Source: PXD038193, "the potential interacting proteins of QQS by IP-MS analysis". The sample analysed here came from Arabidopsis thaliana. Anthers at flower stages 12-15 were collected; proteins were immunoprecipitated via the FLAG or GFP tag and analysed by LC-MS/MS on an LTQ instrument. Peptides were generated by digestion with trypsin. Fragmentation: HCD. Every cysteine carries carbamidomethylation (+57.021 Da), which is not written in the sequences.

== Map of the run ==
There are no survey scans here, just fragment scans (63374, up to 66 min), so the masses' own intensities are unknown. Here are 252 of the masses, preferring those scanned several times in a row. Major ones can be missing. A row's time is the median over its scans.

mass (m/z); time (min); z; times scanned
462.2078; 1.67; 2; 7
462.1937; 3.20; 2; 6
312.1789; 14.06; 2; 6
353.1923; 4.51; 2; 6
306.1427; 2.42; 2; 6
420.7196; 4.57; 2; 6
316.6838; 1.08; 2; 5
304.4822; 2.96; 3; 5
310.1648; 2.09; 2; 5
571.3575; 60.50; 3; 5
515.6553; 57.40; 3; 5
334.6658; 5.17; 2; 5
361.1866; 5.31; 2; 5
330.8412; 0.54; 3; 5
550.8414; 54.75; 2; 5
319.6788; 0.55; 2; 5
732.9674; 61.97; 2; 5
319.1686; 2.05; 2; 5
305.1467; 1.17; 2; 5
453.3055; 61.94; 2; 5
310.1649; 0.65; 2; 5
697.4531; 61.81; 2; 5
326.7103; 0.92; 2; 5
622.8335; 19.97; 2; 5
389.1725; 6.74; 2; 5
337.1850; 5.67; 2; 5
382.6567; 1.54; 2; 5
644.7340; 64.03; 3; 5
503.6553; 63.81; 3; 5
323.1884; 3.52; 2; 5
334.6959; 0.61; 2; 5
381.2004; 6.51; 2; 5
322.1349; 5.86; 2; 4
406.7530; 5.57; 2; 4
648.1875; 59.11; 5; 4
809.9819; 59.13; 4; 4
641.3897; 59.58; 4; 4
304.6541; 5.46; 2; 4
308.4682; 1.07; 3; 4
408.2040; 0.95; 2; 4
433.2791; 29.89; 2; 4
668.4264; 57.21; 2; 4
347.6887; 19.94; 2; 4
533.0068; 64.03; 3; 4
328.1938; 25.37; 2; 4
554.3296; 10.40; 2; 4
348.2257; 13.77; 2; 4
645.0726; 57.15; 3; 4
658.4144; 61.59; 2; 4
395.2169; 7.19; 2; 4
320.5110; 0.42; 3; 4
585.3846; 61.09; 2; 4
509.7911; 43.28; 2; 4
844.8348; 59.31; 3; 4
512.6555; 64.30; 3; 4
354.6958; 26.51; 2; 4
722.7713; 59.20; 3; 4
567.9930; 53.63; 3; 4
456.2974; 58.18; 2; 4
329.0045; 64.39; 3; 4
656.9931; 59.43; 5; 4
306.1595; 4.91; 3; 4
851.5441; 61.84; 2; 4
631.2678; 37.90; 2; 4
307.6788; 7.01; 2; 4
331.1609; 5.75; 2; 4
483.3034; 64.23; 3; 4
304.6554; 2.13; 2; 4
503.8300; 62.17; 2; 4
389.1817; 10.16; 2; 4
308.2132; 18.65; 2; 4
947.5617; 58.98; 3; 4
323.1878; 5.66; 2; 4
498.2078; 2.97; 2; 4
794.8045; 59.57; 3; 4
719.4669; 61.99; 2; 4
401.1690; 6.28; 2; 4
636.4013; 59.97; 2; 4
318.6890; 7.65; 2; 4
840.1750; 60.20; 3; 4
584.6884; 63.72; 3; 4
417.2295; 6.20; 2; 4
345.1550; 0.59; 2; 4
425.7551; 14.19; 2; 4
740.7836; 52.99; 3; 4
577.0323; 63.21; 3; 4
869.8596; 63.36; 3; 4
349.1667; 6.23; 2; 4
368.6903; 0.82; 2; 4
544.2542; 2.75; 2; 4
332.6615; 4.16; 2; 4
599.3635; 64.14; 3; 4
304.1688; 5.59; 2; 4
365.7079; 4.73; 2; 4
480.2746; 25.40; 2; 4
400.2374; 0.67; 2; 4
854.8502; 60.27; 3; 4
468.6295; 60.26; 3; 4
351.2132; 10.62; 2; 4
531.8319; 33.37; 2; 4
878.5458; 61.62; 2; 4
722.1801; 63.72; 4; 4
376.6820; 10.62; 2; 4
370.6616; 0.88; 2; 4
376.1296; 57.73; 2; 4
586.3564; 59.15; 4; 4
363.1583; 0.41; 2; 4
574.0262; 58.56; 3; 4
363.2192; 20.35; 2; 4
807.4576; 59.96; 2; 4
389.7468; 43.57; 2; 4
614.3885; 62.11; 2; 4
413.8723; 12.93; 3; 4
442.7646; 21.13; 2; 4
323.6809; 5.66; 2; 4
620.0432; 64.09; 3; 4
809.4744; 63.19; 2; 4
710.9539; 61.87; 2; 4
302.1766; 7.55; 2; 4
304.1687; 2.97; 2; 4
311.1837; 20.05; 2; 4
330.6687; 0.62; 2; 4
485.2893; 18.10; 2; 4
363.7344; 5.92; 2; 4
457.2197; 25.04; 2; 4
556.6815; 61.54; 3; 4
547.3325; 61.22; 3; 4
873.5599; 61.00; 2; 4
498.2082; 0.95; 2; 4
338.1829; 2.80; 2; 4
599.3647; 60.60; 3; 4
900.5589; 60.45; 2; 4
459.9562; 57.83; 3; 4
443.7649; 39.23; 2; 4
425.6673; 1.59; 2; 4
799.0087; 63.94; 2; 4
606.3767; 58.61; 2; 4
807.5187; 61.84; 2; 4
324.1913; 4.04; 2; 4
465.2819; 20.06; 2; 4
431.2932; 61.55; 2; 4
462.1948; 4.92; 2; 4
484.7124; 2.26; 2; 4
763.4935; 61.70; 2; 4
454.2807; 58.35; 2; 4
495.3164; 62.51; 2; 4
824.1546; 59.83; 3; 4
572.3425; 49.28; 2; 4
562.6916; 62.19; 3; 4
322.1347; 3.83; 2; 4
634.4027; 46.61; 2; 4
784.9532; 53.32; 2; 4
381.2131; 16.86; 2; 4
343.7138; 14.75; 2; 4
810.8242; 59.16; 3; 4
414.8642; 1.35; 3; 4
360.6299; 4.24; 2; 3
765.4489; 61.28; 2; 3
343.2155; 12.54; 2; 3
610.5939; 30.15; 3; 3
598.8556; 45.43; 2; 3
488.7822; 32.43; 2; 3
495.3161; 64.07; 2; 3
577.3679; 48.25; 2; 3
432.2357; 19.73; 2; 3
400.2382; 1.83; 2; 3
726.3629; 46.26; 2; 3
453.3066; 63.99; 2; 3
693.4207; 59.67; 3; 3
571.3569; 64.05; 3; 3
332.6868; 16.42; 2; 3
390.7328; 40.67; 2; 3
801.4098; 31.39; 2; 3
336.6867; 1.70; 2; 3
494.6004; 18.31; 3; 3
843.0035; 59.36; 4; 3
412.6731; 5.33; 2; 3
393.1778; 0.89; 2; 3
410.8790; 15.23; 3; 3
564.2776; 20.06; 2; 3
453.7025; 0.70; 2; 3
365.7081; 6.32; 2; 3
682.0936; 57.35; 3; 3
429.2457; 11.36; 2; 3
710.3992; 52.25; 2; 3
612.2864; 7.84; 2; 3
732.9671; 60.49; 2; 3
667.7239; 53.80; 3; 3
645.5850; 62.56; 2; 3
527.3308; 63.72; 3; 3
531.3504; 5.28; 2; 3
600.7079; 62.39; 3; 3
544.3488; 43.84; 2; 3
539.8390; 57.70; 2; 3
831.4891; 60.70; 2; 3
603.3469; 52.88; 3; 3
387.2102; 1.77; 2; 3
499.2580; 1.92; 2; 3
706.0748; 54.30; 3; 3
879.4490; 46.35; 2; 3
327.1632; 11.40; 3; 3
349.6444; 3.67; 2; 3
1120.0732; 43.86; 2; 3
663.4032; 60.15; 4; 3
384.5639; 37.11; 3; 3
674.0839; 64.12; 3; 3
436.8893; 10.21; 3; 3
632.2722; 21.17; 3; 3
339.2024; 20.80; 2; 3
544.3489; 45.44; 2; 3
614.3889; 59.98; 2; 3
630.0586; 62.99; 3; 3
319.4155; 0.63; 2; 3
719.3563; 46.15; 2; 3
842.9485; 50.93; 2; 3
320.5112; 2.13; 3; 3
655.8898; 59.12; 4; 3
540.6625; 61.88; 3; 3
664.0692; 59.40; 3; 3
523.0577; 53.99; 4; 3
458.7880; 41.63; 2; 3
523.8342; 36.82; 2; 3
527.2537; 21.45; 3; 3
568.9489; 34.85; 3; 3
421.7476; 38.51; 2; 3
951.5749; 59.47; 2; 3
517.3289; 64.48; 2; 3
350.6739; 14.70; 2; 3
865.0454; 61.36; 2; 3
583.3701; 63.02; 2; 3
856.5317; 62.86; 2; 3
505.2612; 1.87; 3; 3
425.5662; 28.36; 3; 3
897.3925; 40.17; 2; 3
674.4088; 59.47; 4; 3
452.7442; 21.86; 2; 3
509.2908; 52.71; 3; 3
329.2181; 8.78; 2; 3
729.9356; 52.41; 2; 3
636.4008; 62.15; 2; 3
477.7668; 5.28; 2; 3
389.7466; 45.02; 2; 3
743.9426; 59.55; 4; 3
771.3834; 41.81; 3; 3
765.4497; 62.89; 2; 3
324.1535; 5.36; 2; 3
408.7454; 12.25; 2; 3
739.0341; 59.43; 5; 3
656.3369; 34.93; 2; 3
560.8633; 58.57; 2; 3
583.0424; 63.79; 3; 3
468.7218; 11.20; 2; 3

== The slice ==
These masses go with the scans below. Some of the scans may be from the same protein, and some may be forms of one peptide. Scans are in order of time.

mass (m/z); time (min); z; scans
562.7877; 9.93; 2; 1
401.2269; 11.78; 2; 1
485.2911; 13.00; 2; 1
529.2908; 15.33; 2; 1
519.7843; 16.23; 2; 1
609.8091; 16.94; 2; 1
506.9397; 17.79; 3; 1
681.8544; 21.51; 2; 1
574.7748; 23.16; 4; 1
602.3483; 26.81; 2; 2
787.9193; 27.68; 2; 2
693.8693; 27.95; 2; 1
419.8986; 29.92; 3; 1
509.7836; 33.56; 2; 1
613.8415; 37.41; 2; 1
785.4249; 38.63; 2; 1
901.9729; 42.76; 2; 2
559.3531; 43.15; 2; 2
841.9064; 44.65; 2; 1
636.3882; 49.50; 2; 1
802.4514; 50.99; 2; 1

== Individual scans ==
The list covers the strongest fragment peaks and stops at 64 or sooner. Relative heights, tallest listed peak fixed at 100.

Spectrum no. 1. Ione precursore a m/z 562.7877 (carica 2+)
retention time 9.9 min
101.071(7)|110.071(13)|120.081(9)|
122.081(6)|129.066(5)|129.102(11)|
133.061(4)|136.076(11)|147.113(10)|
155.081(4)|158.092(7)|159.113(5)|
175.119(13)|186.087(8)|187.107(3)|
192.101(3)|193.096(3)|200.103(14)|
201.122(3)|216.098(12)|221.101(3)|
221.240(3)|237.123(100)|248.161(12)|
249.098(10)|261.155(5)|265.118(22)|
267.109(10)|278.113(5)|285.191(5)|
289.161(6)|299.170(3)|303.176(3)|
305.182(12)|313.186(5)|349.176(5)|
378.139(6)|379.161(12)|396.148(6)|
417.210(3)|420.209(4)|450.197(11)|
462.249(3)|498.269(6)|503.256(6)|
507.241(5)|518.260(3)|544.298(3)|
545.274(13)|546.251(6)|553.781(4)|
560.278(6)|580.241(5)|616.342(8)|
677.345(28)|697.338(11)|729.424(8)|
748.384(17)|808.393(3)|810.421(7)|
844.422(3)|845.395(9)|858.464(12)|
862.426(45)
Proposed sequence: EHEILAQER
Reliability: 0.99
Runners-up: n/a
From: Trihelix transcription factor DF1 (DF1, Q9C6K3)
Ions assigned:
| m/z | ion |
|---|---|
| 110.07 | imm(H) |
| 175.12 | y1 |
| 858.46 | y7 |
| 249.10 | b2-H2O |
| 267.11 | b2 |
| 616.34 | y5 |
| 729.42 | y6 |
| 101.07 | imm(Q) |
| 158.09 | y1-NH3 |
| 396.15 | b3 |
| 498.27 | y8²⁺ |
| 378.14 | b3-H2O |
| 503.26 | y4 |
| 553.78 | parent-H2O²⁺ |

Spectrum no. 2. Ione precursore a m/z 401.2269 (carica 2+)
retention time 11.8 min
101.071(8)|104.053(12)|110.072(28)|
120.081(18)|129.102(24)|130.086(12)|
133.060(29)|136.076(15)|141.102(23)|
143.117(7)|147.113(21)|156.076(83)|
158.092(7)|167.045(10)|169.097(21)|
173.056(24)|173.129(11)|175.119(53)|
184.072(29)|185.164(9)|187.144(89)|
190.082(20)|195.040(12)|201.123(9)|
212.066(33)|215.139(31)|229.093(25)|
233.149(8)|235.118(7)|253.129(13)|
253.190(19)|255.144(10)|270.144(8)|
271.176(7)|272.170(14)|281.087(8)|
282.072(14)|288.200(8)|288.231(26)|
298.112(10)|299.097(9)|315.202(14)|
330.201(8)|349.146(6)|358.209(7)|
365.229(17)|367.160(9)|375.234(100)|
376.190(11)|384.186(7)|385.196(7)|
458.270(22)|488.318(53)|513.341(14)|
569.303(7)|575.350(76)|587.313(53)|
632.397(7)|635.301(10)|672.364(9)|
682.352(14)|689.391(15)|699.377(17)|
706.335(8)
Proposed sequence: TLESVPR
Reliability: 0.85
Runners-up: n/a
From: Butyrate--CoA ligase AAE11, peroxisomal (AAE11, Q9C8D4)
Ions assigned:
| m/z | ion |
|---|---|
| 187.14 | a2 |
| 587.31 | y5 |
| 175.12 | y1 |
| 215.14 | b2 |
| 458.27 | y4 |
| 272.17 | y2 |
| 255.14 | y2-NH3 |
| 158.09 | y1-NH3 |
| 569.30 | y5-H2O |
Looks chimeric with: NNSLSLR/2 at m/z 402.22, with b2 229.09, y2 288.20, y3 375.23, y4 488.32, y5 575.35, y6 689.39

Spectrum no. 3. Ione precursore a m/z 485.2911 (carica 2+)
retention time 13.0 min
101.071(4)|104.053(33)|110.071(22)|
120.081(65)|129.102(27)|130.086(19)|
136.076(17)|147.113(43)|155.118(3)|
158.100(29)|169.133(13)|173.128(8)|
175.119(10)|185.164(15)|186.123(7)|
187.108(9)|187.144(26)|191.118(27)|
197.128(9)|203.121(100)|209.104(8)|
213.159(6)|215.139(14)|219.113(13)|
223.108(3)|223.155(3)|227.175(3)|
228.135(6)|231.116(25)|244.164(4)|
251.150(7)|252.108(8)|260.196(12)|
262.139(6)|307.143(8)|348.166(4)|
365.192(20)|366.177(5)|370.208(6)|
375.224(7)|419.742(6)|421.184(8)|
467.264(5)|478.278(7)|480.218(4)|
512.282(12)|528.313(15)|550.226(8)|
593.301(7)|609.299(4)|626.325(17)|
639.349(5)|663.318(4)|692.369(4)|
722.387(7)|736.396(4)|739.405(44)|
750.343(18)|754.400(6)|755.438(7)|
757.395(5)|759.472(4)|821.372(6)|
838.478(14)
Proposed sequence: TLVQPVGQK
Reliability: 0.90
Runners-up: n/a
From: U1-type domain-containing protein (C24_LOCUS3623, A0A5S9WJE2)
Ions assigned:
| m/z | ion |
|---|---|
| 147.11 | y1 |
| 129.10 | y1-H2O |
| 187.14 | a2 |
| 130.09 | y1-NH3 |
| 528.31 | y5 |
| 215.14 | b2 |
| 197.13 | b2-H2O |
| 755.44 | y7 |
| 639.35 | y6-NH3 |
| 101.07 | imm(Q) |
Looks chimeric with: MVINHLDK/2 at m/z 485.26, with b2 231.12, y2 262.14, y3 375.22, y4 512.28, y5 626.33, y6 739.41, y7 838.48

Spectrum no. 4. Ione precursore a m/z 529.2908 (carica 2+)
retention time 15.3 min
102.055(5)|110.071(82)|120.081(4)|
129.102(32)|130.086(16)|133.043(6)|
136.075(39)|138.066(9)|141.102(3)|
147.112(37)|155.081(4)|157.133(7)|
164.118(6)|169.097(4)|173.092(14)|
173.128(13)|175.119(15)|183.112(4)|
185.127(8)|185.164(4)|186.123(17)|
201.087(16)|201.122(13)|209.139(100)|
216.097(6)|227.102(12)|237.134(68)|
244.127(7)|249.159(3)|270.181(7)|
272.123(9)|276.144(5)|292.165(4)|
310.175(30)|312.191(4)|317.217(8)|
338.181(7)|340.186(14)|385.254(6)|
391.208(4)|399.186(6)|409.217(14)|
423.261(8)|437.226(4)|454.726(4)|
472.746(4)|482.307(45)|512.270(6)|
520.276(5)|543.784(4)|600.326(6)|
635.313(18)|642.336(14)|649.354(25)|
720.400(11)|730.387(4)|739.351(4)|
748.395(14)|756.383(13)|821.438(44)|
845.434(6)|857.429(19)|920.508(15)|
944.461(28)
Proposed sequence: HVTAPEIYK
Reliability: 0.90
Runners-up: n/a
From: Butyrate--CoA ligase AAE11, peroxisomal (AAE11, Q9C8D4) (or a close relative)
Ions assigned:
| m/z | ion |
|---|---|
| 209.14 | a2 |
| 110.07 | imm(H) |
| 237.13 | b2 |
| 821.44 | y7 |
| 136.08 | imm(Y) |
| 147.11 | y1 |
| 129.10 | y1-H2O |
| 310.18 | y2 |
| 649.35 | y5 |
| 635.31 | b6 |
| 130.09 | y1-NH3 |
| 920.51 | y8 |
| 409.22 | b4 |
| 173.09 | internal-TA |
| 748.40 | b7 |
| 340.19 | internal-PEI |
| 173.13 | internal-VT-CO |
| 201.12 | internal-VT |
| 227.10 | internal-PE |
| 720.40 | a7 |
| 423.26 | y3 |
| 338.18 | b3 |
| 399.19 | internal-TAPE |
| 102.06 | imm(E) |
| 520.28 | parent-H2O²⁺ |
| 183.11 | internal-VT-H2O |
| 730.39 | b7-H2O |
| 292.17 | y2-H2O |
| 155.08 | internal-TA-H2O |
| 391.21 | b4-H2O |
| 169.10 | internal-AP |
| 141.10 | internal-AP-CO |

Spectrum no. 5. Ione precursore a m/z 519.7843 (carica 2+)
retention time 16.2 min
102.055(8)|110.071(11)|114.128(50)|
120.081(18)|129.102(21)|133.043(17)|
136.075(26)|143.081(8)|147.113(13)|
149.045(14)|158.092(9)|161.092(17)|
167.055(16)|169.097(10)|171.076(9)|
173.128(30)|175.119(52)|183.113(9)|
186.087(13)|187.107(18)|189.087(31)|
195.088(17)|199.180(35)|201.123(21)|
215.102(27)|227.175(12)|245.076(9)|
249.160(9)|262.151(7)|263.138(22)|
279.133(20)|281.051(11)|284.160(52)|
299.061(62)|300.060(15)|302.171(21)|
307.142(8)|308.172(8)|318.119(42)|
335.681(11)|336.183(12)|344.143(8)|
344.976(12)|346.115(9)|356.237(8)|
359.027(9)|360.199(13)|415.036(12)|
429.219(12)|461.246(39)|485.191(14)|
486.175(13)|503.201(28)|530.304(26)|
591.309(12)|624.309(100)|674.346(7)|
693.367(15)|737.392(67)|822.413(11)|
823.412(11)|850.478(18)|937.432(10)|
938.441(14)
Proposed sequence: TSIIYGQTR
Reliability: 0.99
Runners-up: n/a
From: Butyrate--CoA ligase AAE11, peroxisomal (AAE11, Q9C8D4) (or a close relative)
Ions assigned:
| m/z | ion |
|---|---|
| 624.31 | y5 |
| 737.39 | y6 |
| 175.12 | y1 |
| 284.16 | b3-H2O |
| 461.25 | y4 |
| 189.09 | b2 |
| 136.08 | imm(Y) |
| 302.17 | b3 |
| 850.48 | y7 |
| 161.09 | a2 |
| 360.20 | y6-H2O²⁺ |
| 171.08 | b2-H2O |
| 158.09 | y1-NH3 |

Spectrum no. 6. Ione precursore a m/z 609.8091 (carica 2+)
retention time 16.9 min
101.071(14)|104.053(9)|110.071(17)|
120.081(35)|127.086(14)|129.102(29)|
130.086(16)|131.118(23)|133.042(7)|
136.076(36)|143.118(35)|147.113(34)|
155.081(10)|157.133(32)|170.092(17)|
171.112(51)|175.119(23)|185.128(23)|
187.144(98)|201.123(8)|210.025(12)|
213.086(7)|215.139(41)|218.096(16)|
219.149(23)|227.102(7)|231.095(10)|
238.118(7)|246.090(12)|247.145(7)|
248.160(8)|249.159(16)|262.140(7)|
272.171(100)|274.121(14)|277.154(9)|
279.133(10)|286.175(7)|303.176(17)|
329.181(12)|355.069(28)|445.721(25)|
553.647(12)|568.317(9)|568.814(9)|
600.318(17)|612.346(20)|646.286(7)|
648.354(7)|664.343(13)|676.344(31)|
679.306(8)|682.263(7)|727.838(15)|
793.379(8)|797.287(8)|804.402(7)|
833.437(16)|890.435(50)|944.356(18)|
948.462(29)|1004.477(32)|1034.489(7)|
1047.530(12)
Proposed sequence: TINPETQRPY
Reliability: 0.99
Runners-up: n/a
From: U1-type domain-containing protein (C24_LOCUS3623, A0A5S9WJE2)
Ions assigned:
| m/z | ion |
|---|---|
| 187.14 | a2 |
| 890.44 | y7 |
| 215.14 | b2 |
| 136.08 | imm(Y) |
| 1004.48 | y8 |
| 445.72 | y7²⁺ |
| 101.07 | imm(Q) |
| 664.34 | y5 |
| 329.18 | b3 |
| 279.13 | y2 |
| 793.38 | y6 |

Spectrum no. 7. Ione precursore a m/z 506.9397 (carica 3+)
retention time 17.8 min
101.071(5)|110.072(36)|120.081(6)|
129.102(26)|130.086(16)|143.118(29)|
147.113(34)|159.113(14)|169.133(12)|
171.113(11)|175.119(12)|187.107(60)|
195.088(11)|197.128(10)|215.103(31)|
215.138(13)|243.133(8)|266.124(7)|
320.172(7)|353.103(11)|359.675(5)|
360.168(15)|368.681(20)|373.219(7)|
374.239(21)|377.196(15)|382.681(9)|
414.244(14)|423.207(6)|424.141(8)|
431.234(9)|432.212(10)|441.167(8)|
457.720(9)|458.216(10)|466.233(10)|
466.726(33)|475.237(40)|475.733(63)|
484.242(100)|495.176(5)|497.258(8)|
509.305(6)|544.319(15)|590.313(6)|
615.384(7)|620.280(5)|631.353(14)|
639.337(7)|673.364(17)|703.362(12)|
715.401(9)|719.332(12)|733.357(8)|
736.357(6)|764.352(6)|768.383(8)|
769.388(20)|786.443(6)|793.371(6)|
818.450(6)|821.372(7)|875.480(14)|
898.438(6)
Proposed sequence: LPEHQQIELQQR
Reliability: 0.90
Runners-up: n/a
From: Butyrate--CoA ligase AAE11, peroxisomal (AAE11, Q9C8D4)
Ions assigned:
| m/z | ion |
|---|---|
| 110.07 | imm(H) |
| 673.36 | y5 |
| 544.32 | y4 |
| 703.36 | y11²⁺ |
| 175.12 | y1 |
| 431.23 | y3 |
| 733.36 | b6 |
| 786.44 | y6 |
| 590.31 | y9²⁺ |
| 101.07 | imm(Q) |

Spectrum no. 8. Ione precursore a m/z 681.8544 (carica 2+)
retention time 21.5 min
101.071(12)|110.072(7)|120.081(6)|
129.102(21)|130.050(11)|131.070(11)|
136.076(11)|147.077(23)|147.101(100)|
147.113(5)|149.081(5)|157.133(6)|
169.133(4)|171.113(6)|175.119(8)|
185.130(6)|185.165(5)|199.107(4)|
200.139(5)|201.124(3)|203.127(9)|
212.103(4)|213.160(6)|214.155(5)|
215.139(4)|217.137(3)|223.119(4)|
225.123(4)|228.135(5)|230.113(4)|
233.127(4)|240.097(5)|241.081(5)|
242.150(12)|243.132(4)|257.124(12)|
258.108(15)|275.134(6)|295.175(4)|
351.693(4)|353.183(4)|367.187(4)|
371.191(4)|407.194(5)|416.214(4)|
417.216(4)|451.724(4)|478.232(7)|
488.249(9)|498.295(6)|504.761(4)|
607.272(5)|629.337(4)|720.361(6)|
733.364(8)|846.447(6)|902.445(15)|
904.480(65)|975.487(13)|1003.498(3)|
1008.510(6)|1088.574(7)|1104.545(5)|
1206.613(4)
Proposed sequence: LPEHQQIELQQ
Reliability: 0.98
Runners-up: n/a
From: Butyrate--CoA ligase AAE11, peroxisomal (AAE11, Q9C8D4)
Ions assigned:
| m/z | ion |
|---|---|
| 147.08 | y1 |
| 258.11 | y2-NH3 |
| 975.49 | b8 |
| 257.12 | y2-H2O |
| 101.07 | imm(Q) |
| 130.05 | y1-NH3 |
| 488.25 | b8²⁺ |
| 733.36 | b6 |
| 110.07 | imm(H) |
| 1088.57 | b9 |
| 846.45 | b7 |
| 275.13 | y2 |
| 371.19 | y3-NH3 |
| 367.19 | b6²⁺ |

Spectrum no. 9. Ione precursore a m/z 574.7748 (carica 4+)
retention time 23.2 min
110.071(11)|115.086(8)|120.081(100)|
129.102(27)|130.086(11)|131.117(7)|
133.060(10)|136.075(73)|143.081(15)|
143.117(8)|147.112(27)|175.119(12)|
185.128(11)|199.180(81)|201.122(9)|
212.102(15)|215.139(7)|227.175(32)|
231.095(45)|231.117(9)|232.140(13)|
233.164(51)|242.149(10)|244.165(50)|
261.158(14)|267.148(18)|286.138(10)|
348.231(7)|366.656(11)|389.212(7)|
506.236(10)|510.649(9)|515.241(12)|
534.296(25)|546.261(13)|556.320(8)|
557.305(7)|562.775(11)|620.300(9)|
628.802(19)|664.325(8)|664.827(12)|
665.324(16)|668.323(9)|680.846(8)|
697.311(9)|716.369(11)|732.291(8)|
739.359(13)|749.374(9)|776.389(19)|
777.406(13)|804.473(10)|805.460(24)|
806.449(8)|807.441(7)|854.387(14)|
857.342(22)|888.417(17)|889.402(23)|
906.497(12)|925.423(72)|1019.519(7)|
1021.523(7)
Proposed sequence: VHNEHDPISLNYTSGTTADPK
Reliability: 0.90
Runners-up: n/a
From: Butyrate--CoA ligase AAE11, peroxisomal (AAE11, Q9C8D4)
Ions assigned:
| m/z | ion |
|---|---|
| 136.08 | imm(Y) |
| 925.42 | b8-NH3 |
| 244.17 | y2 |
| 147.11 | y1 |
| 129.10 | y1-H2O |
| 628.80 | b11²⁺ |
| 515.24 | b9²⁺ |
| 366.66 | b6²⁺ |
| 110.07 | imm(H) |
| 562.78 | b10-H2O²⁺ |
| 130.09 | y1-NH3 |
| 506.24 | b9-H2O²⁺ |

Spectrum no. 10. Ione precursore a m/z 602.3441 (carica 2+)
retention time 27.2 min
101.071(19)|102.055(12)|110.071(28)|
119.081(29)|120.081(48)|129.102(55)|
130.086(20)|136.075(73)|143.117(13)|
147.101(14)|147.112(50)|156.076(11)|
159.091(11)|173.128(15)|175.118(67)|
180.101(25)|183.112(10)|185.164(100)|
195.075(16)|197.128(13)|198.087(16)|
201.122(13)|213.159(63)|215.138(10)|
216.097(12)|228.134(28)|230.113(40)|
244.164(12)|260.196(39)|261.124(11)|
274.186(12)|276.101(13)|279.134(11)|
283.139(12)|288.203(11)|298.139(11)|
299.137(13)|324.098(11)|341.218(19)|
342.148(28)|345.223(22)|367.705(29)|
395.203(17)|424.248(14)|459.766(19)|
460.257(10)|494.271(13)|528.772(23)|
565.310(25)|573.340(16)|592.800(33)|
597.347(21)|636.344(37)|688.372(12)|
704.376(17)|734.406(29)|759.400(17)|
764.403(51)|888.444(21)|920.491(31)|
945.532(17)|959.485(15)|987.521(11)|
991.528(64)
Proposed sequence: LVAGVQAAVYGR
Reliability: 0.99
Runners-up: n/a
From: hypothetical protein (AT9943_LOCUS7035, A0A7G2E9Y2)
Ions assigned:
| m/z | ion |
|---|---|
| 185.16 | a2 |
| 136.08 | imm(Y) |
| 175.12 | y1 |
| 991.53 | y10 |
| 213.16 | b2 |
| 764.40 | y7 |
| 636.34 | y6 |
| 920.49 | y9 |
| 228.13 | internal-VAG |
| 565.31 | y5 |
| 341.22 | b4 |
| 101.07 | imm(Q) |
| 395.20 | y3 |
| 494.27 | y4 |

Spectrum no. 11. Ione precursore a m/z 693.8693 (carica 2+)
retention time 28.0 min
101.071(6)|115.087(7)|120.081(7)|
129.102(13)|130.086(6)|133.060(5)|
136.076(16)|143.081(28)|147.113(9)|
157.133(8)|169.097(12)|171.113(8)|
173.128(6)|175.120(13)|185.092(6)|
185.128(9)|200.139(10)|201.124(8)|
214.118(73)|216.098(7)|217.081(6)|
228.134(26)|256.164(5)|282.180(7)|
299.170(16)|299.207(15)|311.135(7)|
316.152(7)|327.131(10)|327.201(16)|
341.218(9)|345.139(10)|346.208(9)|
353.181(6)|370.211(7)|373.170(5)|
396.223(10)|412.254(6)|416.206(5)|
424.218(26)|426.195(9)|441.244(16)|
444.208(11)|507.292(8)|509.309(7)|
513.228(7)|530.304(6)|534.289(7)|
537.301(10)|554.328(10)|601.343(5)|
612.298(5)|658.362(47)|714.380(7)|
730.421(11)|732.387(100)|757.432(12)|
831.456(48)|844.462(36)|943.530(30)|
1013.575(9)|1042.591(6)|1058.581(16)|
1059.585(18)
Proposed sequence: GASEVVSVGAAAAAAR
Reliability: 0.99
Runners-up: n/a
From: hypothetical protein (At3g18790, A0A384KQ28)
Ions assigned:
| m/z | ion |
|---|---|
| 658.36 | y8 |
| 844.46 | y10 |
| 943.53 | y11 |
| 228.13 | internal-VGA |
| 299.17 | internal-VGAA |
| 175.12 | y1 |
| 757.43 | y9 |
| 444.21 | b5 |
| 327.13 | b4-H2O |
| 345.14 | b4 |
| 426.20 | b5-H2O |
| 216.10 | b3 |
| 316.15 | internal-SEV |
| 101.07 | a2 |
| 1042.59 | y12 |
| 530.30 | y6 |
| 601.34 | y7 |
| 612.30 | b7-H2O |
Looks chimeric with: AAALNIVPTSTGAAK/2 at m/z 692.89, with b2 143.08, y1 147.11, b3 214.12, b4 327.20, y4 346.21, b5 441.24, y6 534.29, b6 554.33, y8 732.39, y9 831.46, y11 1058.58

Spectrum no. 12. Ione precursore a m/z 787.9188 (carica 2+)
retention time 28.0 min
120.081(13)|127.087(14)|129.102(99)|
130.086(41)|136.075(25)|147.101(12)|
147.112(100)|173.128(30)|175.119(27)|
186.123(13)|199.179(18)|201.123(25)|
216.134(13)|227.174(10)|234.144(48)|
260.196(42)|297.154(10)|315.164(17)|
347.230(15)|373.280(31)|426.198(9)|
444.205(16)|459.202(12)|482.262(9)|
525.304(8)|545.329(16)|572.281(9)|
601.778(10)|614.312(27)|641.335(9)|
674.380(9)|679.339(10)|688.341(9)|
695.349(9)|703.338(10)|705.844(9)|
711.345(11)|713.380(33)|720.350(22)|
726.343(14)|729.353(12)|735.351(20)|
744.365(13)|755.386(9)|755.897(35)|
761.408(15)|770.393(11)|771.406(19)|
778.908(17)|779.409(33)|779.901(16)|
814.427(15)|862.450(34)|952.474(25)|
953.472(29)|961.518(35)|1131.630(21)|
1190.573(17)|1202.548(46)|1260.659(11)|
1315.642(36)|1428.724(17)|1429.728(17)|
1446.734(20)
Proposed sequence: KGEEGLVTSEGDLIK
Reliability: 0.99
Runners-up: n/a
From: Butyrate--CoA ligase AAE11, peroxisomal (AAE11, Q9C8D4)
Ions assigned:
| m/z | ion |
|---|---|
| 147.11 | y1 |
| 129.10 | y1-H2O |
| 1202.55 | b12 |
| 260.20 | y2 |
| 130.09 | y1-NH3 |
| 1315.64 | b13 |
| 961.52 | y9 |
| 862.45 | y8 |
| 713.38 | b7 |
| 779.41 | parent-NH3²⁺ |
| 373.28 | y3 |
| 173.13 | internal-VT-CO |
| 614.31 | b6 |
| 201.12 | internal-VT |
| 1131.63 | y11 |
| 1446.73 | y14 |
| 199.18 | internal-LI-CO |
| 315.16 | b3 |
| 1429.73 | b14+i |
| 1428.72 | b14 |
| 778.91 | parent-H2O²⁺ |
| 545.33 | y5 |
| 444.21 | b4 |
| 814.43 | b8 |
| 761.41 | y7 |
| 186.12 | b2 |
| 744.37 | y7-NH3 |
| 1260.66 | y12 |
| 297.15 | b3-H2O |
| 601.78 | b12²⁺ |
| 227.17 | internal-LI |
| 695.35 | y13²⁺ |
| 674.38 | y6 |
| 426.20 | b4-H2O |

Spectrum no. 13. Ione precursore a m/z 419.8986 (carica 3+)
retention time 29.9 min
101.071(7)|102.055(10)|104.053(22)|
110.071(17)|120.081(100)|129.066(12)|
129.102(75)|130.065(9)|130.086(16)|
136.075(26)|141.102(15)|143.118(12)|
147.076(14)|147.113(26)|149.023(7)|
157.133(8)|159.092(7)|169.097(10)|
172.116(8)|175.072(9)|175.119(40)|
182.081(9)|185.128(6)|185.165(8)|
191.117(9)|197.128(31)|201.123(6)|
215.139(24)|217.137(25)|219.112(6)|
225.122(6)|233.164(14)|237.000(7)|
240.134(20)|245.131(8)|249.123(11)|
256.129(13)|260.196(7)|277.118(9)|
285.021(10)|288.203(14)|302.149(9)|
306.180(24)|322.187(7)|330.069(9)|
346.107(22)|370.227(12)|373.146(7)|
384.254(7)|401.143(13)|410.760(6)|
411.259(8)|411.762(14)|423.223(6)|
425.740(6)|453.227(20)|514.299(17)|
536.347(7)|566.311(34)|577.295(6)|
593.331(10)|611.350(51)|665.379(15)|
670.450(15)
Proposed sequence: ELFEKPPELR
Reliability: 0.99
Runners-up: n/a
From: hypothetical protein (At3g18790, A0A384KQ28)
Ions assigned:
| m/z | ion |
|---|---|
| 120.08 | imm(F) |
| 611.35 | y5 |
| 175.12 | y1 |
| 215.14 | a2 |
| 306.18 | y5²⁺ |
| 514.30 | y4 |
| 288.20 | y2 |
| 370.23 | y6²⁺ |
| 102.06 | a1 |
| 225.12 | b2-H2O |
| 425.74 | y7-H2O²⁺ |

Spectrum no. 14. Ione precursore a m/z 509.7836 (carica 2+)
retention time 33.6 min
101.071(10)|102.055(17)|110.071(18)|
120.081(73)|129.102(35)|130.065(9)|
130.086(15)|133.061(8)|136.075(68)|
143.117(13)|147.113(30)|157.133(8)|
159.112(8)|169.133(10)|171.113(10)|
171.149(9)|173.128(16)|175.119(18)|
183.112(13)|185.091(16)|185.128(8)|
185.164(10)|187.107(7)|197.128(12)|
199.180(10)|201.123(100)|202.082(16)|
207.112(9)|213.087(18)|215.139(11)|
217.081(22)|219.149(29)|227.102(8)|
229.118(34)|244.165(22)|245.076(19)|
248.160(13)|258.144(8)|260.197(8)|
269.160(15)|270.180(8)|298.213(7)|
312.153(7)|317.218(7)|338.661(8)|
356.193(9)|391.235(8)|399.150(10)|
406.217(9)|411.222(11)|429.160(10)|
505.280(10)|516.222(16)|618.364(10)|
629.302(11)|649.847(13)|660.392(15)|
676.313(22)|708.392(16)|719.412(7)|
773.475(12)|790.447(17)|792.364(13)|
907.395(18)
Proposed sequence: DIATIVMQK
Reliability: 0.99
Runners-up: n/a
From: U1-type domain-containing protein (C24_LOCUS3623, A0A5S9WJE2)
Ions assigned:
| m/z | ion |
|---|---|
| 201.12 | a2 |
| 129.10 | y1-H2O |
| 229.12 | b2 |
| 147.11 | y1 |
| 790.45 | y7 |
| 130.09 | y1-NH3 |
| 101.07 | imm(Q) |
| 505.28 | y4 |
| 618.36 | y5 |
| 258.14 | y2-NH3 |
| 719.41 | y6 |

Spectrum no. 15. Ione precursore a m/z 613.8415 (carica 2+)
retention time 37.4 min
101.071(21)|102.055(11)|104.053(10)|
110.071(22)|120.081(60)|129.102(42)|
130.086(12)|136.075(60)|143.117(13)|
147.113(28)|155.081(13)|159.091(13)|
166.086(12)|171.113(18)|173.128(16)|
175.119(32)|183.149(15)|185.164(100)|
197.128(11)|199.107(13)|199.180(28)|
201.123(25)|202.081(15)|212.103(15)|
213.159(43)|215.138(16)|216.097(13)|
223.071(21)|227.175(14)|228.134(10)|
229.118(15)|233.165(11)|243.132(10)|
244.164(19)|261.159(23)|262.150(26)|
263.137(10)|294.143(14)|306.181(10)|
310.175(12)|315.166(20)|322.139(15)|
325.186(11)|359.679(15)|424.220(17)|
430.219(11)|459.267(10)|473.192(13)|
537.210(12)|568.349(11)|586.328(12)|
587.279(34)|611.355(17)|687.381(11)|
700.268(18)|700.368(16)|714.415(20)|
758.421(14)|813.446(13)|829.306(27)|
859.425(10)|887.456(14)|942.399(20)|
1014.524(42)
Proposed sequence: VLSNLIYNYK
Reliability: 0.99
Runners-up: n/a
From: Gamma-glutamyl hydrolase 2 (GGH2, O65355) (or a close relative)
Ions assigned:
| m/z | ion |
|---|---|
| 185.16 | a2 |
| 136.08 | imm(Y) |
| 213.16 | b2 |
| 1014.52 | y8 |
| 129.10 | y1-H2O |
| 587.28 | y4 |
| 147.11 | y1 |
| 315.17 | internal-LSN |
| 424.22 | y3 |
| 700.37 | y5 |
| 813.45 | y6 |
| 130.09 | y1-NH3 |
| 310.18 | y2 |

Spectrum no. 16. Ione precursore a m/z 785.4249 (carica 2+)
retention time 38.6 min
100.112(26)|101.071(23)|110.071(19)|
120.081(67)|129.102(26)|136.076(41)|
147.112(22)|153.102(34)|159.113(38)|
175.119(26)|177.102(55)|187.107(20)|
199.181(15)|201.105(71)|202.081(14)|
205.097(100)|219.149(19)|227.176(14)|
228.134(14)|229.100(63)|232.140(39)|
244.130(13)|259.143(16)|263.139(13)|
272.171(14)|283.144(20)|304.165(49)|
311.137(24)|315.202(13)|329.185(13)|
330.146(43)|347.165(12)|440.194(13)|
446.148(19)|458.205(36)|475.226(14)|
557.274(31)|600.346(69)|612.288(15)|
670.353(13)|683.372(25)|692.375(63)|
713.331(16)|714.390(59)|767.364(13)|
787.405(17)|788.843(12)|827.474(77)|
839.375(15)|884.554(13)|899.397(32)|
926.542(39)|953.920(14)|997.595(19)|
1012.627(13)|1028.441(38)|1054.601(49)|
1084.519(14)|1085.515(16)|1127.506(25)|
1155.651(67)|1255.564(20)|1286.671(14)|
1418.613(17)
Proposed sequence: SVPMTGAVLNPINTR
Reliability: 0.99
Runners-up: n/a
From: Butyrate--CoA ligase AAE11, peroxisomal (AAE11, Q9C8D4)
Ions assigned:
| m/z | ion |
|---|---|
| 827.47 | y7 |
| 600.35 | y5 |
| 1155.65 | y11 |
| 692.38 | y13²⁺ |
| 714.39 | y6 |
| 1054.60 | y10 |
| 330.15 | internal-PMT |
| 926.54 | y8 |
| 159.11 | a2 |
| 458.21 | internal-PMTGA |
| 557.27 | internal-PMTGAV |
| 175.12 | y1 |
| 683.37 | y13-H2O²⁺ |
| 187.11 | b2 |
| 259.14 | y2-NH3 |
| 228.13 | internal-GAV |
| 329.19 | internal-INT |

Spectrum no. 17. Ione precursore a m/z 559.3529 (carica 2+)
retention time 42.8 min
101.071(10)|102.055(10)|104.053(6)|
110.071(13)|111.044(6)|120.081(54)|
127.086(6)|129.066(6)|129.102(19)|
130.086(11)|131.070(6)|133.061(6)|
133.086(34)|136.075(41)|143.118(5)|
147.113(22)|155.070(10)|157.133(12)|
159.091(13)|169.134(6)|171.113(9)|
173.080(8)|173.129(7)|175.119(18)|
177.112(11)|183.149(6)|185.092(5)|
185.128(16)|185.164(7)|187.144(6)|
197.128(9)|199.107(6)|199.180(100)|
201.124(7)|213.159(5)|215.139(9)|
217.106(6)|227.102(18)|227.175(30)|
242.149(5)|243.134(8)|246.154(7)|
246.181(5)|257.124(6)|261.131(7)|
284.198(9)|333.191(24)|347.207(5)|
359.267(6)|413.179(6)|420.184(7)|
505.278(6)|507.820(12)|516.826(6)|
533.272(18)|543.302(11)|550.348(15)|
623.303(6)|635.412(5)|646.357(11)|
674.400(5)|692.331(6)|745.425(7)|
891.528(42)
Proposed sequence: IIGAQYLIVK
Reliability: 0.99
Runners-up: n/a
From: Translocase of chloroplast 33, chloroplastic (TOC33, O23680)
Ions assigned:
| m/z | ion |
|---|---|
| 199.18 | a2 |
| 891.53 | y8 |
| 136.08 | imm(Y) |
| 227.18 | b2 |
| 147.11 | y1 |
| 129.10 | y1-H2O |
| 550.35 | parent-H2O²⁺ |
| 130.09 | y1-NH3 |
| 646.36 | b6 |
| 101.07 | imm(Q) |
| 284.20 | b3 |
| 420.18 | internal-GAQY |
| 257.12 | internal-GAQ |
| 359.27 | y3 |
| 246.18 | y2 |
| 242.15 | internal-IGA |
| 635.41 | y5 |

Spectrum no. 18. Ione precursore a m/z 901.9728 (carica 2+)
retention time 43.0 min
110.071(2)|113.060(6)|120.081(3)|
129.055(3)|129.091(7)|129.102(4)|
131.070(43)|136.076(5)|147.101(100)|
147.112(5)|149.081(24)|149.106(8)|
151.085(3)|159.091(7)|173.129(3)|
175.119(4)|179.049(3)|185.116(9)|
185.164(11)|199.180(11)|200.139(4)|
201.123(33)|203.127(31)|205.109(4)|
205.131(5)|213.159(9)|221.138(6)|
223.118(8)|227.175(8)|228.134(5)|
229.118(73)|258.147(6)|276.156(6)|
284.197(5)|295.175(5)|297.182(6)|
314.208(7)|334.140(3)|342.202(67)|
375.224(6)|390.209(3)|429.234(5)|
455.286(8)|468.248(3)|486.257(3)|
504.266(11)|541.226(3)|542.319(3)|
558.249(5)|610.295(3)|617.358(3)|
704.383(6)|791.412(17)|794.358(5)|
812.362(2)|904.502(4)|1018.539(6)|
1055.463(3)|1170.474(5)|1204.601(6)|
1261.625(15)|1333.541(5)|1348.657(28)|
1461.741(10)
Proposed sequence: DIIISGGENISSIEVEK
Reliability: 0.99
Runners-up: n/a
From: Butyrate--CoA ligase AAE11, peroxisomal (AAE11, Q9C8D4)
Ions assigned:
| m/z | ion |
|---|---|
| 229.12 | b2 |
| 342.20 | b3 |
| 201.12 | a2 |
| 1348.66 | y13 |
| 791.41 | y7 |
| 1261.63 | y12 |
| 504.27 | y4 |
| 199.18 | internal-II-CO |
| 1461.74 | y14 |
| 455.29 | b4 |
| 227.18 | internal-II |
| 314.21 | a3 |
| 276.16 | y2 |
| 1018.54 | y9 |
| 375.22 | y3 |
| 704.38 | y6 |
| 1204.60 | y11 |
| 258.15 | y2-H2O |
| 147.11 | y1 |
| 228.13 | internal-NI |
| 429.23 | internal-SIEV |
| 904.50 | y8 |
| 129.10 | y1-H2O |
| 200.14 | internal-NI-CO |
| 542.32 | b5 |
| 486.26 | y4-H2O |

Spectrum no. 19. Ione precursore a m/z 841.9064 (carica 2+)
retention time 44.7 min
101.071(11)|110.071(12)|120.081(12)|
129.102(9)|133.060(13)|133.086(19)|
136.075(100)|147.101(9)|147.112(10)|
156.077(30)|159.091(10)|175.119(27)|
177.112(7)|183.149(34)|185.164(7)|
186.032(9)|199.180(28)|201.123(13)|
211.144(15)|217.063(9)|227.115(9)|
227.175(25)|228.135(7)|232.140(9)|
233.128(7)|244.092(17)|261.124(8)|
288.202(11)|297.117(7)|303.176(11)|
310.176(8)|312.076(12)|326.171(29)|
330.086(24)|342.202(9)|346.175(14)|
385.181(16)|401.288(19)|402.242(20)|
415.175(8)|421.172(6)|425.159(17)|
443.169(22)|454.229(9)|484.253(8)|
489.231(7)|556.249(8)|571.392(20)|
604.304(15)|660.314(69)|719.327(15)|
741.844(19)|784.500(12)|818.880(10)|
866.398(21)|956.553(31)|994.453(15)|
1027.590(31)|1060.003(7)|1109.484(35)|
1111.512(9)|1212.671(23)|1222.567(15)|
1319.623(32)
Proposed sequence: LSYPLDQFDSDVAGR
Reliability: 0.99
Runners-up: n/a
From: Squalene epoxidase 3 (SQE3, Q8VYH2)
Ions assigned:
| m/z | ion |
|---|---|
| 136.08 | imm(Y) |
| 660.31 | y12²⁺ |
| 1109.48 | y10 |
| 1319.62 | y12 |
| 326.17 | internal-PLD |
| 175.12 | y1 |
| 866.40 | y8 |
| 402.24 | y4 |
| 741.84 | y13²⁺ |
| 604.30 | y6 |
| 719.33 | y7 |
| 994.45 | y9 |
| 1222.57 | y11 |
| 346.18 | b3-H2O |
| 201.12 | b2 |
| 120.08 | imm(F) |
| 303.18 | y3 |
| 101.07 | imm(Q) |
| 232.14 | y2 |
| 454.23 | internal-PLDQ |
| 228.14 | internal-VAG |
| 489.23 | internal-YPLD |

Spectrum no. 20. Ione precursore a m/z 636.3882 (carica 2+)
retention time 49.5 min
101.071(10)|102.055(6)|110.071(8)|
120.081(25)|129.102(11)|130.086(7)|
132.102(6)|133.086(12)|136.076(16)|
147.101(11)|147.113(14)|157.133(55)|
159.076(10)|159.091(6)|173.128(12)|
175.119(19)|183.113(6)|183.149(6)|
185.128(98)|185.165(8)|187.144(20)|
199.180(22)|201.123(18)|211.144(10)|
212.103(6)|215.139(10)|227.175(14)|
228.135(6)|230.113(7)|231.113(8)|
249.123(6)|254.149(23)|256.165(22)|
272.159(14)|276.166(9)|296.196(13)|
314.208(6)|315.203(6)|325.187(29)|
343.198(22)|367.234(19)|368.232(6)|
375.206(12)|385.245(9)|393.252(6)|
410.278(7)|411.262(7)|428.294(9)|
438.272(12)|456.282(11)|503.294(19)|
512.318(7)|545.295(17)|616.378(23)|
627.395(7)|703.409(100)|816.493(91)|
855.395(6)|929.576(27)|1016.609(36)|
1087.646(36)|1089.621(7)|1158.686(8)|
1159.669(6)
Proposed sequence: LAASLLSLNITR
Reliability: 0.99
Runners-up: n/a
From: Butyrate--CoA ligase AAE11, peroxisomal (AAE11, Q9C8D4)
Ions assigned:
| m/z | ion |
|---|---|
| 703.41 | y6 |
| 185.13 | b2 |
| 816.49 | y7 |
| 157.13 | a2 |
| 1016.61 | y9 |
| 1087.65 | y10 |
| 325.19 | b4-H2O |
| 929.58 | y8 |
| 616.38 | y5 |
| 254.15 | internal-ASL-H2O |
| 199.18 | internal-LL-CO |
| 256.17 | b3 |
| 343.20 | b4 |
| 187.14 | internal-IT-CO |
| 175.12 | y1 |
| 503.29 | y4 |
| 201.12 | internal-SL |
| 227.18 | internal-LL |
| 272.16 | internal-ASL |
| 296.20 | internal-SLL-H2O |
| 438.27 | b5-H2O |
| 173.13 | internal-SL-CO |
| 456.28 | b5 |
| 215.14 | internal-IT |
| 159.08 | internal-AS |
| 276.17 | y2 |
| 385.25 | internal-ASLL |
| 1158.69 | y11 |
| 230.11 | internal-AAS |
| 314.21 | internal-SLL |
| 315.20 | a4 |
| 212.10 | internal-AAS-H2O |
| 183.11 | internal-SL-H2O |
| 228.14 | internal-LN |

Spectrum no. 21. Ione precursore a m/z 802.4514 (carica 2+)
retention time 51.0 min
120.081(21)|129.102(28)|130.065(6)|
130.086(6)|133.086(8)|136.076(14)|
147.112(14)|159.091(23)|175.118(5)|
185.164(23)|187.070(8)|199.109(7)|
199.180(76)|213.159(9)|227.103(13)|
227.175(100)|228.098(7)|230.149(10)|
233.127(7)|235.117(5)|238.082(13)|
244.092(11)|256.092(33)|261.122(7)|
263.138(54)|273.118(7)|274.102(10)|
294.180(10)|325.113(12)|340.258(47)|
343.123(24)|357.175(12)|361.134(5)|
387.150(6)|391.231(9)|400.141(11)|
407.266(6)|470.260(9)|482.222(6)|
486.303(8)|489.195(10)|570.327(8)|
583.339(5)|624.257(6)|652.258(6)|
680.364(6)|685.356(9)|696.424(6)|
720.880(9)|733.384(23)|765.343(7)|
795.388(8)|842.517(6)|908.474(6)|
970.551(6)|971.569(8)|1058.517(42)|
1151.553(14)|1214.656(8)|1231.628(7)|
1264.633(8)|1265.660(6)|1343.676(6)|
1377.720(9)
Proposed sequence: IILINEIDSTTKPF
Reliability: 0.99
Runners-up: n/a
From: Butyrate--CoA ligase AAE11, peroxisomal (AAE11, Q9C8D4)
Ions assigned:
| m/z | ion |
|---|---|
| 227.18 | b2 |
| 199.18 | a2 |
| 263.14 | y2 |
| 340.26 | b3 |
| 120.08 | imm(F) |
| 1151.55 | y10 |
| 357.18 | internal-INE |
| 1377.72 | y12 |
| 470.26 | internal-LINE |
| 391.23 | y3 |
| 1264.63 | y11 |
| 795.39 | y7 |
| 908.47 | y8 |
| 680.36 | y6 |
| 696.42 | b6 |

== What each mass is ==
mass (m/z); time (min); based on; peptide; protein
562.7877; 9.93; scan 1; EHEILAQER; DF1
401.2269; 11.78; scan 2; TLESVPR; AAE11
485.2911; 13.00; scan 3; TLVQPVGQK; U1-type domain-containing protein (A0A5S9WJE2)
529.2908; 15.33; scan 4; HVTAPEIYK; AAE11 (or a close relative)
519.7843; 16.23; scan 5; TSIIYGQTR; AAE11 (or a close relative)
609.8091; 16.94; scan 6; TINPETQRPY; U1-type domain-containing protein (A0A5S9WJE2)
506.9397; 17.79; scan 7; LPEHQQIELQQR; AAE11
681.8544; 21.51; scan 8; LPEHQQIELQQ; AAE11
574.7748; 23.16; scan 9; VHNEHDPISLNYTSGTTADPK; AAE11
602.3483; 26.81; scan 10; LVAGVQAAVYGR; hypothetical protein (A0A7G2E9Y2)
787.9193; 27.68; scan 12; KGEEGLVTSEGDLIK; AAE11
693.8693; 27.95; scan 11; GASEVVSVGAAAAAAR; hypothetical protein (A0A384KQ28)
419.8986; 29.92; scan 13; ELFEKPPELR; hypothetical protein (A0A384KQ28)
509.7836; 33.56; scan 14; DIATIVMQK; U1-type domain-containing protein (A0A5S9WJE2)
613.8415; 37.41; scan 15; VLSNLIYNYK; GGH2 (or a close relative)
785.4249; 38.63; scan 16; SVPMTGAVLNPINTR; AAE11
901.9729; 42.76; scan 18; DIIISGGENISSIEVEK; AAE11
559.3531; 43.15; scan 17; IIGAQYLIVK; TOC33
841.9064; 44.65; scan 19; LSYPLDQFDSDVAGR; SQE3
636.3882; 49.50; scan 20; LAASLLSLNITR; AAE11
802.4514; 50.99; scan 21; IILINEIDSTTKPF; AAE11

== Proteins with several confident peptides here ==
- Scans 2, 4, 5, 7, 8, 9, 12, 16, 18, 20 and 21: 11 peptides of Butyrate--CoA ligase AAE11, peroxisomal (AAE11, Q9C8D4). These scans cover residues 31-39, 52-63, 83-97, 143-156, 182-202, 260-268, 352-363, 381-387, 444-460 and 493-507 of its 572 residues. 2 of the peptides could also come from a close relative.
- Scans 3, 6 and 14: 3 peptides of U1-type domain-containing protein (C24_LOCUS3623, A0A5S9WJE2). These scans cover residues 4-12 and 112-130 of its 370 residues.
- Scans 11 and 13: 2 peptides of hypothetical protein (At3g18790, A0A384KQ28). These scans cover residues 141-150 and 209-224 of its 300 residues.